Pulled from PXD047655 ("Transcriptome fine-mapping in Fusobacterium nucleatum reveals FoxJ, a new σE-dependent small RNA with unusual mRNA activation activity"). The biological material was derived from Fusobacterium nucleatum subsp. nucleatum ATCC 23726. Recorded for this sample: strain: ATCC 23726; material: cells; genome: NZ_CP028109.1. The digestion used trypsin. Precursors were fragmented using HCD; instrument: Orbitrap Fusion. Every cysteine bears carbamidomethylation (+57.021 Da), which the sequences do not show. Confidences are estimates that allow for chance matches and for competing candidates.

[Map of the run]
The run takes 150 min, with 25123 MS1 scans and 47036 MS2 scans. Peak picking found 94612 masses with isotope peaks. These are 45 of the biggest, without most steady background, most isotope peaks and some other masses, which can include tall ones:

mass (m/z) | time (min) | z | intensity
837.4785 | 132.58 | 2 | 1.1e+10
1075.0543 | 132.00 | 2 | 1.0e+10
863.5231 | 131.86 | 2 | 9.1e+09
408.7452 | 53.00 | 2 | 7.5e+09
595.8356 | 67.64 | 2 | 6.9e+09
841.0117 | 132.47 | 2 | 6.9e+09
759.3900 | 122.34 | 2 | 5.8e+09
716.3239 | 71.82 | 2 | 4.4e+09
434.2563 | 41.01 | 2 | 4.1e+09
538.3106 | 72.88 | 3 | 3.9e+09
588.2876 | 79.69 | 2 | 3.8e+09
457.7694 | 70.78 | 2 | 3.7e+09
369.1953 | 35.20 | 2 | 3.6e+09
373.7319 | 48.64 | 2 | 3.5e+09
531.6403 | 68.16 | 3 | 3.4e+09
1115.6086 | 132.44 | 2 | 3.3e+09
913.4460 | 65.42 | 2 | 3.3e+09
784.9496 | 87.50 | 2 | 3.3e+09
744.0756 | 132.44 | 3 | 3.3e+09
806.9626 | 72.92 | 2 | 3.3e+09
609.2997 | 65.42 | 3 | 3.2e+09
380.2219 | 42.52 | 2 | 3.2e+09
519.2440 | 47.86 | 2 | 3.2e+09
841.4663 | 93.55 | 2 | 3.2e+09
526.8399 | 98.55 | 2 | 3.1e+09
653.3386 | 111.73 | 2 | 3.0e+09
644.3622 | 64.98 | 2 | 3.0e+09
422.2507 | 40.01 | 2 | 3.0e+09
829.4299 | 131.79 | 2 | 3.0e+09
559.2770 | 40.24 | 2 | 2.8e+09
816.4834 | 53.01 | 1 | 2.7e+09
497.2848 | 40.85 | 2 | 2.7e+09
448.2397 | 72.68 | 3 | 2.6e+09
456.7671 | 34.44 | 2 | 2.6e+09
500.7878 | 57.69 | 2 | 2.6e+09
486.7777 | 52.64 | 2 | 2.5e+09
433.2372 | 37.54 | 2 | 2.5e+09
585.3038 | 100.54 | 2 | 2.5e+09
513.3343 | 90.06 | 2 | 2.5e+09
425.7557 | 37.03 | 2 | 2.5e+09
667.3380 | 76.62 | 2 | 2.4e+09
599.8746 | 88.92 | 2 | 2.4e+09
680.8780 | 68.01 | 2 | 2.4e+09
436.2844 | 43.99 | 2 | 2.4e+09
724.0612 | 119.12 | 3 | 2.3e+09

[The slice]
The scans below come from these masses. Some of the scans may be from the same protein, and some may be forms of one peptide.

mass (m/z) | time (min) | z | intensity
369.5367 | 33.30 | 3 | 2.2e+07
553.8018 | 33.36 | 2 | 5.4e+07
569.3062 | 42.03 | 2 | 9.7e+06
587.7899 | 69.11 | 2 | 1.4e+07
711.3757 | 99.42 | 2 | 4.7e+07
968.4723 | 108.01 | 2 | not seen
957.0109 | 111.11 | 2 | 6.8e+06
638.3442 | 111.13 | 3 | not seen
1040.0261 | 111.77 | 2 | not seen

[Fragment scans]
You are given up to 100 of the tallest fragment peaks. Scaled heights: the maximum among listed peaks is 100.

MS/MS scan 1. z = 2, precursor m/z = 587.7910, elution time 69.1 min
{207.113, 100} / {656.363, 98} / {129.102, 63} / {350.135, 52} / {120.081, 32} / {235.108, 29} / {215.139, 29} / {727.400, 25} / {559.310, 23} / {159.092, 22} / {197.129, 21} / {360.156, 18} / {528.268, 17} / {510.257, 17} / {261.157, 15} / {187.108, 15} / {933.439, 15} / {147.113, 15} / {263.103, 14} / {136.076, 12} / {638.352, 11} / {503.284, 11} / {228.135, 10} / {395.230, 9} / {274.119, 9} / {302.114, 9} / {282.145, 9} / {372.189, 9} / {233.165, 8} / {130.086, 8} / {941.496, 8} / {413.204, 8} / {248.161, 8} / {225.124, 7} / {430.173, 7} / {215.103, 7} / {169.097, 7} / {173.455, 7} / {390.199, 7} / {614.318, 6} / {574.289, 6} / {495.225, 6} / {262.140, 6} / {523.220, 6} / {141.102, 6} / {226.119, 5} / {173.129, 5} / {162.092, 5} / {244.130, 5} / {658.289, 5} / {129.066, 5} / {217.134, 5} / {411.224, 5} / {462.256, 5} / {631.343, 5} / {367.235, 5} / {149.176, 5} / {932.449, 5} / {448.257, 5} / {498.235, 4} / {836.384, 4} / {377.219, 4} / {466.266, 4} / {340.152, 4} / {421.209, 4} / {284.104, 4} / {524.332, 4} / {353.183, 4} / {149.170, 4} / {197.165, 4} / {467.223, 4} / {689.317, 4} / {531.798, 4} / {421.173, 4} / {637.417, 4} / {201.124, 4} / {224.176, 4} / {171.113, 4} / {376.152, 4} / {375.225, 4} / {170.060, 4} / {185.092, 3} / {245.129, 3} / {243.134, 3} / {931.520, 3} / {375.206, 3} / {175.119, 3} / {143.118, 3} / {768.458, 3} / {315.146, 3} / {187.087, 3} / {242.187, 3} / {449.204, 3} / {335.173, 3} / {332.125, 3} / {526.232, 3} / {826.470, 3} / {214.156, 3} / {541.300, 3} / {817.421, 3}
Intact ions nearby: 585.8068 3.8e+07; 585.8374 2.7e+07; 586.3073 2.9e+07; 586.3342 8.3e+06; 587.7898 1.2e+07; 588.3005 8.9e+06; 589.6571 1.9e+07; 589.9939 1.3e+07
Top hit: EIDWQIENK, probability 0.90
Source protein: Uracil-DNA glycosylase (ung, Q8R634)
Marked peaks: y1-H2O (129.102) | a2 (215.139) | imm. W (159.092) | y2 (261.157) | y1 (147.113) | y4 (503.284) | y3-H2O (372.189) | y1-NH3 (130.086) | b2-H2O (225.124) | y3 (390.199) | y5-NH3 (614.318) | y2-NH3 (244.130) | y5 (631.343) | y7 (932.449) | b3-H2O (340.152) | b2 (243.134) | b4-H2O (526.232) | y6 (817.421)
Probable co-eluting peptide: SFDVAPPSIDK (2+), giving b2 (235.108) | y2 (262.140) | b3 (350.135) | y3 (375.225) | b4 (449.204) | y4 (462.256) | y5 (559.310) | y6 (656.363) | y7 (727.400) | y8 (826.470) | y9 (941.496)

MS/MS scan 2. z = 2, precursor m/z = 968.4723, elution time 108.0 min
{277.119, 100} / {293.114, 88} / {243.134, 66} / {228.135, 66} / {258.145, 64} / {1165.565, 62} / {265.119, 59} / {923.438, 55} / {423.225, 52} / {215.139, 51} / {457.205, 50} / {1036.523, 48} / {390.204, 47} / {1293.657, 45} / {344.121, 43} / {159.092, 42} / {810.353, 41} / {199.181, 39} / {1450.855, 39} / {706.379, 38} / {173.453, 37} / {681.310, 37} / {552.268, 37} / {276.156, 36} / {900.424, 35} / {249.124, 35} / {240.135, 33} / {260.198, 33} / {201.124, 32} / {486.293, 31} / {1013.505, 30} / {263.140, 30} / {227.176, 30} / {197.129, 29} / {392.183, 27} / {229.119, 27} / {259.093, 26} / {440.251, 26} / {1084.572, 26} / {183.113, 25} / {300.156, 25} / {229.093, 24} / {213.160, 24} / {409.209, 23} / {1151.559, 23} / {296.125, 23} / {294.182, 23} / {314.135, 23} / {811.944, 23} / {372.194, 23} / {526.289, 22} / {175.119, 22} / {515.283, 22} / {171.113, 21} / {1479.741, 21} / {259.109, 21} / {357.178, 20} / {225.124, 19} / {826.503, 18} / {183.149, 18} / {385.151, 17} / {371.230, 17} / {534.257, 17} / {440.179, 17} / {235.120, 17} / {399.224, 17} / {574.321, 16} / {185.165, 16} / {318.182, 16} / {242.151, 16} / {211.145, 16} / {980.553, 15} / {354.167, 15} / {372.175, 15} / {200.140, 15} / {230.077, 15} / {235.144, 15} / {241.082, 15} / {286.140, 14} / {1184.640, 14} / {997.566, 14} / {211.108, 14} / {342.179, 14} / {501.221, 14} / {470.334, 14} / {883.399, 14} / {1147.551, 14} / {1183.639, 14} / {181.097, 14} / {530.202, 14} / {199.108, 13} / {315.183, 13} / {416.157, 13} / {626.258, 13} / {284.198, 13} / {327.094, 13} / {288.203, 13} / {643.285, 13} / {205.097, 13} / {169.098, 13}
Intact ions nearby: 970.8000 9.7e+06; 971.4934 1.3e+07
Top hit: INNDWKEILEEEFEK, probability 0.99
Source protein: Uracil-DNA glycosylase (ung, Q8R634)
Marked peaks: b2 (228.135) | y2-H2O (258.145) | y9 (1165.565) | y7 (923.438) | y3 (423.225) | b4 (457.205) | y8 (1036.523) | y10 (1293.657) | internal NND (344.121) | imm. W (159.092) | y6 (810.353) | y5 (681.310) | y4 (552.268) | y2 (276.156) | b7 (900.424) | b8 (1013.505) | y11 (1479.741) | internal KEI (371.230) | y4-H2O (534.257) | b4-NH3 (440.179) | internal LEE-H2O (354.167) | internal LEE (372.175) | a2 (200.140) | b2-NH3 (211.108) | b3 (342.179) | internal LEEE (501.221) | b7-NH3 (883.399) | y9-H2O (1147.551) | internal NNDW (530.202) | internal NDW (416.157) | b5-NH3 (626.258) | b5 (643.285)

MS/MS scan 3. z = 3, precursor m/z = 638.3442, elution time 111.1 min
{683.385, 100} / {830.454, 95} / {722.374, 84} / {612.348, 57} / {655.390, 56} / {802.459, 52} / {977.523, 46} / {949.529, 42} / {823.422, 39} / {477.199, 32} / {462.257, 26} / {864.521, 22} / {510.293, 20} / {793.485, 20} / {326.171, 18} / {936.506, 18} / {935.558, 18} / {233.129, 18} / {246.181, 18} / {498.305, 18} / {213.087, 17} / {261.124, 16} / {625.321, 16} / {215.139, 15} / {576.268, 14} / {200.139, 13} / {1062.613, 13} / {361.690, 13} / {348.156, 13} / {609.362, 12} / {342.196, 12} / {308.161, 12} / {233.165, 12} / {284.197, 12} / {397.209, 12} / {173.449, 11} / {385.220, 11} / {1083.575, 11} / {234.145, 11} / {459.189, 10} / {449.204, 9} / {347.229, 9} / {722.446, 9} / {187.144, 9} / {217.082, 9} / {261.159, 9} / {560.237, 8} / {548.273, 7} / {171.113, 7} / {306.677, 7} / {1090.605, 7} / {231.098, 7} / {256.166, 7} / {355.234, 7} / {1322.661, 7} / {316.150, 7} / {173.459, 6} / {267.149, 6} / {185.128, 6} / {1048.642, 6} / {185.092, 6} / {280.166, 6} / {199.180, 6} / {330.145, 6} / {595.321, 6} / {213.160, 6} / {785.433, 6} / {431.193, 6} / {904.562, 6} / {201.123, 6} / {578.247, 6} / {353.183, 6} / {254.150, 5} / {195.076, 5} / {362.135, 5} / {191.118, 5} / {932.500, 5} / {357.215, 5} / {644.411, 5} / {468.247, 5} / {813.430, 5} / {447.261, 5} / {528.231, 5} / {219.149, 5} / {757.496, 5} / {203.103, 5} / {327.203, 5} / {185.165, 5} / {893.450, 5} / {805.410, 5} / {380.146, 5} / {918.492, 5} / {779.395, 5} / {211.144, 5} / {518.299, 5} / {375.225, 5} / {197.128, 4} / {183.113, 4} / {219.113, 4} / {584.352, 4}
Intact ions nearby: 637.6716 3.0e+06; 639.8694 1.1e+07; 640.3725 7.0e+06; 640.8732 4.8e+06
Top hit: RDILNAFFLTPYSEVK, probability 0.99
Source protein: Uracil-DNA glycosylase (ung, Q8R634)
Marked peaks: b6 (683.385) | b7 (830.454) | y6 (722.374) | b5 (612.348) | a6 (655.390) | a7 (802.459) | b8 (977.523) | a8 (949.529) | y7 (823.422) | internal PYSE (477.199) | y4 (462.257) | y8 (936.506) | internal PY-CO (233.129) | y2 (246.181) | b4 (498.305) | internal PY (261.124) | y5 (625.321) | internal LT (215.139) | internal PYSEV (576.268) | a9 (1062.613) | y6²⁺ (361.690) | internal PYS (348.156) | b6²⁺ (342.196) | internal FL-CO (233.165) | b3 (385.220) | y9 (1083.575) | internal TPYS (449.204) | internal LT-CO (187.144) | internal SE (217.082) | internal FL (261.159) | b5²⁺ (306.677) | b9 (1090.605) | internal SEV (316.150) | internal PYS-H2O (330.145) | b5-NH3 (595.321) | internal YSE-H2O (362.135) | internal AF-CO (191.118) | y3-H2O (357.215) | b7-NH3 (813.430) | y7-H2O (805.410) | internal YSE (380.146) | y8-H2O (918.492) | y3 (375.225) | internal LT-H2O (197.128) | internal AF (219.113) | a5 (584.352)

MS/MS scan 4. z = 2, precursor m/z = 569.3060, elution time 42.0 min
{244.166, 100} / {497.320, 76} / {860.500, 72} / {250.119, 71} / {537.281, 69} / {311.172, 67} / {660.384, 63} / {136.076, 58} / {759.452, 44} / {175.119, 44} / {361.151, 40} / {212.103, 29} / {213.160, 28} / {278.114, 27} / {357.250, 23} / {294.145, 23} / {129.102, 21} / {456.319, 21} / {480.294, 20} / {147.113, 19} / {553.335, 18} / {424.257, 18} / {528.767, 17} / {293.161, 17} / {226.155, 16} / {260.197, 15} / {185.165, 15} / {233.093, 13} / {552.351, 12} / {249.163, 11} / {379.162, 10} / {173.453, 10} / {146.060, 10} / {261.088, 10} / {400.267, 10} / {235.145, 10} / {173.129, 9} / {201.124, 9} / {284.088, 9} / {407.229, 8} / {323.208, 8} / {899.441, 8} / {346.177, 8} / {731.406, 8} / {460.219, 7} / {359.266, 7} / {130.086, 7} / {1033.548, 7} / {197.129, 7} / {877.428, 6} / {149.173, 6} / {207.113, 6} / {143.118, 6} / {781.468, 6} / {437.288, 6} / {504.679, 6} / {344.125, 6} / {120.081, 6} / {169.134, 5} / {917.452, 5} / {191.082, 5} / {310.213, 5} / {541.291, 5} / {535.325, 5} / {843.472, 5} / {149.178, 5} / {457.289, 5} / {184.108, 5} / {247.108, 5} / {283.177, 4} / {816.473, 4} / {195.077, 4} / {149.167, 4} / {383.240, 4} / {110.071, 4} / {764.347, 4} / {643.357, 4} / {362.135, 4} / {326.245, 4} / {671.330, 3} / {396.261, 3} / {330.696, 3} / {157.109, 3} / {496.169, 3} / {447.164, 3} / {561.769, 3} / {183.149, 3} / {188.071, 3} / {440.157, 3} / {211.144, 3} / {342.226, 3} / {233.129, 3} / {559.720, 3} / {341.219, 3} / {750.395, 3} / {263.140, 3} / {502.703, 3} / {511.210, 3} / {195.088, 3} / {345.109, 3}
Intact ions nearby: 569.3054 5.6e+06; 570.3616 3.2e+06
Top hit: NYTVYPPKR, probability 0.99
Source protein: Uracil-DNA glycosylase (ung, Q8R634)
Marked peaks: y4 (497.320) | y7 (860.500) | a2 (250.119) | y5 (660.384) | imm. Y (136.076) | y6 (759.452) | y1 (175.119) | b3-H2O (361.151) | b2 (278.114) | y4-NH3 (480.294) | internal PK (226.155) | y4²⁺ (249.163) | b3 (379.162) | b2-NH3 (261.088) | y3 (400.267) | internal VY-CO (235.145) | internal TV-CO (173.129) | internal TV (201.124) | internal PPK (323.208) | b4-H2O (460.219) | y7-NH3 (843.472) | y3-NH3 (383.240) | y5-NH3 (643.357) | b3-NH3 (362.135) | y5²⁺ (330.696) | y1-H2O (157.109) | internal VY (263.140)

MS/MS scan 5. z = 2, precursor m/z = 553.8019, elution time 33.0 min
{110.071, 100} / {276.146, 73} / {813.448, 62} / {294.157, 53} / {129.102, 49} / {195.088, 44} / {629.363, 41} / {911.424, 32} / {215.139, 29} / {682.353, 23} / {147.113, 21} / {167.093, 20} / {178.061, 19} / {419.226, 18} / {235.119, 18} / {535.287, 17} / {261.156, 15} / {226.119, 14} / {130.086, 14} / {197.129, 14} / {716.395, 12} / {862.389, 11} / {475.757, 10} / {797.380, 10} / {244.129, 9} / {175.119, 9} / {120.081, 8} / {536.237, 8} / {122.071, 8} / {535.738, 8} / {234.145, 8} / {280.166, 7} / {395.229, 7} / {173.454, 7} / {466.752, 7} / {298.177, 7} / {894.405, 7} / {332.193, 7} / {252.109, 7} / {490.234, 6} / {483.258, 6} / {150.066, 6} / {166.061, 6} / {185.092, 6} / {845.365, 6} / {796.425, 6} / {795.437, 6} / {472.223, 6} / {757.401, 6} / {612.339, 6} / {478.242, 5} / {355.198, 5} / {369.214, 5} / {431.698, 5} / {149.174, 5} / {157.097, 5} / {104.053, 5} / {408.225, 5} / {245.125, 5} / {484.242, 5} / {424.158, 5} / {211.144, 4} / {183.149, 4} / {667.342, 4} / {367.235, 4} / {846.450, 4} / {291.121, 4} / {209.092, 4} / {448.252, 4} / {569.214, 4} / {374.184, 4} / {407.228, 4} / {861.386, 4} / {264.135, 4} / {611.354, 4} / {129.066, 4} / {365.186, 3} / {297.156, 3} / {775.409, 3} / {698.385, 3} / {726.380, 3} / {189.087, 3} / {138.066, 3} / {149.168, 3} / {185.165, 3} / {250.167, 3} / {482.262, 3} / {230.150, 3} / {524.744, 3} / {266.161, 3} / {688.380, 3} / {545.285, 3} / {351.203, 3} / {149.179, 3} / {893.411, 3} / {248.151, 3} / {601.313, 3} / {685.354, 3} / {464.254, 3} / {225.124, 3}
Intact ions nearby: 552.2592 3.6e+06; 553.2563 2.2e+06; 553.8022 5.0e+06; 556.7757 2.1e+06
Top hit: GVHPSPLSANK, probability 0.99
Source protein: Uracil-DNA glycosylase (ung, Q8R634)
Marked peaks: imm. H (110.071) | b3-H2O (276.146) | y8 (813.448) | b3 (294.157) | a2 (129.102) | y6 (629.363) | y1 (147.113) | y4 (419.226) | internal HP (235.119) | y2 (261.156) | y1-NH3 (130.086) | y7 (716.395) | y9²⁺ (475.757) | y2-NH3 (244.129) | internal SPL-H2O (280.166) | internal PSPL (395.229) | y9-H2O²⁺ (466.752) | internal SPL (298.177) | y3 (332.193) | internal PLSAN (483.258) | internal PS (185.092) | y8-NH3 (796.425) | y8-H2O (795.437) | b8-H2O (757.401) | y6-NH3 (612.339) | b5 (478.242) | internal PLSA (369.214) | b2 (157.097) | internal PL (211.144) | internal PL-CO (183.149) | b9 (846.450) | y8²⁺ (407.228) | y6-H2O (611.354) | b8 (775.409) | y7-H2O (698.385) | internal PSPLS (482.262) | a3 (266.161) | b7 (688.380) | p-NH3²⁺ (545.285)

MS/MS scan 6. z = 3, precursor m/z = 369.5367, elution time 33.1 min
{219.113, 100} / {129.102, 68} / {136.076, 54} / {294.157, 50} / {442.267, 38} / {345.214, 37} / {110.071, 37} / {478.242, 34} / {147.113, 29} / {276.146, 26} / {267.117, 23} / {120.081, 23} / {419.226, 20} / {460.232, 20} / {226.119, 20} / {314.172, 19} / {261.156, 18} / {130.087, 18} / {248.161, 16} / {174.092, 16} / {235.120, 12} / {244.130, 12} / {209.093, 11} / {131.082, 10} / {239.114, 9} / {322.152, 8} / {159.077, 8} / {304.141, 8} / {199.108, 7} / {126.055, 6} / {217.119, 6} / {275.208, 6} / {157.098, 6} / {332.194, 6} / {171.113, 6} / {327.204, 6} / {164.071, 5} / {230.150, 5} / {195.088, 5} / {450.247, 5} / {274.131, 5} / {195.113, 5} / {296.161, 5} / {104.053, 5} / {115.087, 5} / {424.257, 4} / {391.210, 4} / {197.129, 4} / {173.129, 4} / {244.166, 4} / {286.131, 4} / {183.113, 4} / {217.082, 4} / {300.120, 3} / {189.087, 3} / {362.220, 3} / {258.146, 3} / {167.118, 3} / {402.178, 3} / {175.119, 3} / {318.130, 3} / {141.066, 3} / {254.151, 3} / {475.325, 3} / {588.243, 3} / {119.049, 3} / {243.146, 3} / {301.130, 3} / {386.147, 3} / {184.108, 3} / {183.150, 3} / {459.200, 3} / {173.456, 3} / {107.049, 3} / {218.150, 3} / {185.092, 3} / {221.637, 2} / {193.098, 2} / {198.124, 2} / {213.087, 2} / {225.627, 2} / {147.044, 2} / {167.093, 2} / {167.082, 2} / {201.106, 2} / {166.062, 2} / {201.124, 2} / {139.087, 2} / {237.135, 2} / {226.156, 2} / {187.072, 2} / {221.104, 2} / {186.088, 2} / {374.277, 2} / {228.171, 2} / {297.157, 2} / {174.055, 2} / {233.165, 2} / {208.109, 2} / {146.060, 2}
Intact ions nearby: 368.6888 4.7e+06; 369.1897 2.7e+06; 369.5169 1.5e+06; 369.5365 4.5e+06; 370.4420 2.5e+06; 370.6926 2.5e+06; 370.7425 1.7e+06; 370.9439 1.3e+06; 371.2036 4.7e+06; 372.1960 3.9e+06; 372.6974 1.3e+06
Same neutral mass as scan 5, at another charge and at about the same time. The peaks in common include that scan's b2, b3, b5, y1, y2, y3 and y4.
Top hit: GVHPSPLSANK, probability 0.99
Source protein: Uracil-DNA glycosylase (ung, Q8R634)
Marked peaks: a2 (129.102) | b3 (294.157) | imm. H (110.071) | b5 (478.242) | y1 (147.113) | b3-H2O (276.146) | y4 (419.226) | b5-H2O (460.232) | y2 (261.156) | y1-NH3 (130.087) | y2-NH3 (244.130) | y2²⁺ (131.082) | internal HPS (322.152) | internal HPS-H2O (304.141) | b2 (157.098) | y3 (332.194) | a5 (450.247) | b4 (391.210) | y5-NH3²⁺ (258.146) | y2-H2O (243.146) | b2-H2O (139.087)

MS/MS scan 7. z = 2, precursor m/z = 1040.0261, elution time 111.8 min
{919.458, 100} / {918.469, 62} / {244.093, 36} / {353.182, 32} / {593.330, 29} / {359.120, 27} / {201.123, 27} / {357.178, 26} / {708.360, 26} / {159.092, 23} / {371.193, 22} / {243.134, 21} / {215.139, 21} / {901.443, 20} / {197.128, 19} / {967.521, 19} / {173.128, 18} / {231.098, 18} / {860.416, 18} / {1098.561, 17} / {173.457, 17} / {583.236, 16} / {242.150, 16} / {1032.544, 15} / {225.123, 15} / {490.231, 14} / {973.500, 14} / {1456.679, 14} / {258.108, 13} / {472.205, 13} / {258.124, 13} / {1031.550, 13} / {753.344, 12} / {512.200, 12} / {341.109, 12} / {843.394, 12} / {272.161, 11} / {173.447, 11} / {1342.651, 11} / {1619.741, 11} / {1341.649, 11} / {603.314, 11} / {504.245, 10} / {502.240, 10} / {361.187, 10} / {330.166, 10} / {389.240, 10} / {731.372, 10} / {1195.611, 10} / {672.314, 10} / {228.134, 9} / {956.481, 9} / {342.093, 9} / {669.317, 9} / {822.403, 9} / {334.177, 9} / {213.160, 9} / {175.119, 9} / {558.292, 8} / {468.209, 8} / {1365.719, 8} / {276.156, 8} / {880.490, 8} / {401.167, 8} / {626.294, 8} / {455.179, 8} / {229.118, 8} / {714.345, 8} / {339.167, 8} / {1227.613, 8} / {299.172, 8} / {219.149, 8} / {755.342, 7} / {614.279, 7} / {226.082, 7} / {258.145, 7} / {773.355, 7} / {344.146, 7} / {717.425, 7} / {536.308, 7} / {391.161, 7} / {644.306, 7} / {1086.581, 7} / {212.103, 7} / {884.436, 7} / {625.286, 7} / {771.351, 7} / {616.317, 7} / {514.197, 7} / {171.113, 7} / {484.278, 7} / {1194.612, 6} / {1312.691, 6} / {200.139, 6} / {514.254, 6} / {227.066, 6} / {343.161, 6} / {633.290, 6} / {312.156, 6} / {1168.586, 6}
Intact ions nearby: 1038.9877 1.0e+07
Top hit: ELQDDLGLYIPNN[Deamidated]GFLEK, probability 0.70; else ELQDDLGLYIPNNGFLEK isolated at M+1, probability 0.15
Source protein: Uracil-DNA glycosylase (ung, Q8R634)
Marked peaks, assuming the first: y8 (919.458) | b3-H2O (353.182) | y5 (593.330) | internal QDD (359.120) | internal LQD (357.178) | y6 (708.360) | b3 (371.193) | b2 (243.134) | a2 (215.139) | y8-H2O (901.443) | b5-H2O (583.236) | y9 (1032.544) | b2-H2O (225.123) | internal LQDD (472.205) | b7-H2O (753.344) | y3 (389.240) | y10 (1195.611) | y7 (822.403) | internal GLY (334.177) | b4-H2O (468.209) | y12 (1365.719) | y2 (276.156) | internal DDLG (401.167) | y2-H2O (258.145) | internal DDL (344.146) | y4 (536.308) | internal PNN[Deamidated]GFL (644.306) | b8 (884.436) | b7 (771.351)

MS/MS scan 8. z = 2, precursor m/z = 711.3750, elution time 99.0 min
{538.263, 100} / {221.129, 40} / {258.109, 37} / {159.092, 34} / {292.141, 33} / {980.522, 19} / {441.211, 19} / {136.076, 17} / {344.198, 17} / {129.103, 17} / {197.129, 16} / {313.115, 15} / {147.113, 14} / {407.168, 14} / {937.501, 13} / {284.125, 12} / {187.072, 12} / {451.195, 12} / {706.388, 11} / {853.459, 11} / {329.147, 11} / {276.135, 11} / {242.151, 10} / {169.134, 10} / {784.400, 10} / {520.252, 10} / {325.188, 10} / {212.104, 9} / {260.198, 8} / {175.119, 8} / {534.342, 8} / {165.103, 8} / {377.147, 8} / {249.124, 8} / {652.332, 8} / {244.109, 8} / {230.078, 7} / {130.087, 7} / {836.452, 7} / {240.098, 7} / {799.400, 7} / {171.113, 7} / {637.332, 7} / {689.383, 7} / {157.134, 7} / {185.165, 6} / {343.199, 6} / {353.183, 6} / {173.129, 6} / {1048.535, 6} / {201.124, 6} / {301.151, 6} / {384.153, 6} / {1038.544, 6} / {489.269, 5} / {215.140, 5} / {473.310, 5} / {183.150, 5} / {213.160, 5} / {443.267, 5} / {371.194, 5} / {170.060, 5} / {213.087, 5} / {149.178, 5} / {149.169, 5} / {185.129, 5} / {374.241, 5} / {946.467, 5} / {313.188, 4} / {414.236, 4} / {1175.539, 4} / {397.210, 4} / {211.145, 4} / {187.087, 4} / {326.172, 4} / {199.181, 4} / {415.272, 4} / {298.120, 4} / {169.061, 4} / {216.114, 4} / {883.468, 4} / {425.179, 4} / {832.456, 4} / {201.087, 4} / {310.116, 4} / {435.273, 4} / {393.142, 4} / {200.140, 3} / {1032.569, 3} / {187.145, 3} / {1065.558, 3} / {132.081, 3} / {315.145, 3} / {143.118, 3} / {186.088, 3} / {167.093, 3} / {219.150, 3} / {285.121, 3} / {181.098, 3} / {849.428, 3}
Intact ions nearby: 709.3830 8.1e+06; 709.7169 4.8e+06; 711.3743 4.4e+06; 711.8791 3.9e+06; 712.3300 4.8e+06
Top hit: IGWQTFTDNVIK, probability 0.90
Source protein: Uracil-DNA glycosylase (ung, Q8R634)
Marked peaks: imm. W (159.092) | y1-H2O (129.103) | y1 (147.113) | y8 (937.501) | y2 (260.198) | y1-NH3 (130.087) | y7 (836.452) | b2 (171.113) | y6 (689.383) | y9-NH3 (1048.535) | y4 (473.310) | y9 (1065.558) | a2 (143.118)

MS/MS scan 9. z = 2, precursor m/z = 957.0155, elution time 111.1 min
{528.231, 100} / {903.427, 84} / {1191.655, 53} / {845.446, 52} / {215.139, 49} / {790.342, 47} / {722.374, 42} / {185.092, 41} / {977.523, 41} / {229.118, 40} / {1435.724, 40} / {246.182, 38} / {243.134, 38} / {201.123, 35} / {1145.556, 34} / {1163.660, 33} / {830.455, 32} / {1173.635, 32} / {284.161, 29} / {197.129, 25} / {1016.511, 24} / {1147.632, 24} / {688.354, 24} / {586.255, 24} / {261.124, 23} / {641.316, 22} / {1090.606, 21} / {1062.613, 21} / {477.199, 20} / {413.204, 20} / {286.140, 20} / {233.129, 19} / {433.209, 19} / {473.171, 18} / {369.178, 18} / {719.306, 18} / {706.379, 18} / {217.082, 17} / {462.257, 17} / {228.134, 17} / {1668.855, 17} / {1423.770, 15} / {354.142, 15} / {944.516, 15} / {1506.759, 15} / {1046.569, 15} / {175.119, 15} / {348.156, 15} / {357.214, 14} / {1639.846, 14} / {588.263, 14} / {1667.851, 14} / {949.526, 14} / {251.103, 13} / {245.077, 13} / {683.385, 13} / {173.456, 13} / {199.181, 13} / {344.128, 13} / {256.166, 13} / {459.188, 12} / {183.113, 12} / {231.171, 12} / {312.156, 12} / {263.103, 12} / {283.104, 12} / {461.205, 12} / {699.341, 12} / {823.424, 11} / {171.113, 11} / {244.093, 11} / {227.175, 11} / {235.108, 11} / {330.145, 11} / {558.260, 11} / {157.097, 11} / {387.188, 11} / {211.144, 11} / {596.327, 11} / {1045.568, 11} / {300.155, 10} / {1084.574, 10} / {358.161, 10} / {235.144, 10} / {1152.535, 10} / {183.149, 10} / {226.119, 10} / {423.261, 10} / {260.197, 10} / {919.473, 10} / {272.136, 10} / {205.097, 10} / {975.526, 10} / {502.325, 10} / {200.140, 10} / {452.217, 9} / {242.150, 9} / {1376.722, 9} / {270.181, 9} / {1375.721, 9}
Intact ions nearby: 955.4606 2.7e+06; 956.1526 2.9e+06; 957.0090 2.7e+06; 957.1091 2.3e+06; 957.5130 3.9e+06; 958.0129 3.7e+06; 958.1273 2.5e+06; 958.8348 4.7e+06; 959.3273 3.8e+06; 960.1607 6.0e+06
The same neutral mass as scan 3, in a different charge state and at about the same time. Shared peaks include that scan's b6, b7, b8, b9, y2, y4, y6 and y7.
Top hit: RDILNAFFLTPYSEVK, probability 0.99
Source protein: Uracil-DNA glycosylase (ung, Q8R634)
Marked peaks: b10 (1191.655) | y6 (722.374) | b8 (977.523) | y2 (246.182) | a10 (1163.660) | b7 (830.455) | b10-H2O (1173.635) | b9 (1090.606) | a9 (1062.613) | y4 (462.257) | b14+i (1668.855) | y3-H2O (357.214) | a14 (1639.846) | b14 (1667.851) | a8 (949.526) | b6 (683.385) | y7 (823.424) | b10²⁺ (596.327) | y8-NH3 (919.473) | b2 (272.136)

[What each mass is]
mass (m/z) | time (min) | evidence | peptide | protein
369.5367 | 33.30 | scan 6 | GVHPSPLSANK | ung
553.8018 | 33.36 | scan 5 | GVHPSPLSANK | ung
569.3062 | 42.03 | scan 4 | NYTVYPPKR | ung
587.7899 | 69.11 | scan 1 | EIDWQIENK | ung
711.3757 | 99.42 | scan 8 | IGWQTFTDNVIK | ung
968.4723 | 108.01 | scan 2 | INNDWKEILEEEFEK | ung
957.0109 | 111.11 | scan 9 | RDILNAFFLTPYSEVK | ung
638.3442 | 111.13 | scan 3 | RDILNAFFLTPYSEVK | ung
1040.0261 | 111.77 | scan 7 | ELQDDLGLYIPNN[Deamidated]GFLEK (uncertain) | ung

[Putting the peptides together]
- Scans 1, 2, 3, 4, 5, 6, 7, 8 and 9: 7 peptides of Uracil-DNA glycosylase (ung, Q8R634). These scans cover residues 4-18, 34-57, 95-112, 138-149, 184-194 and 216-224 of its 226 residues.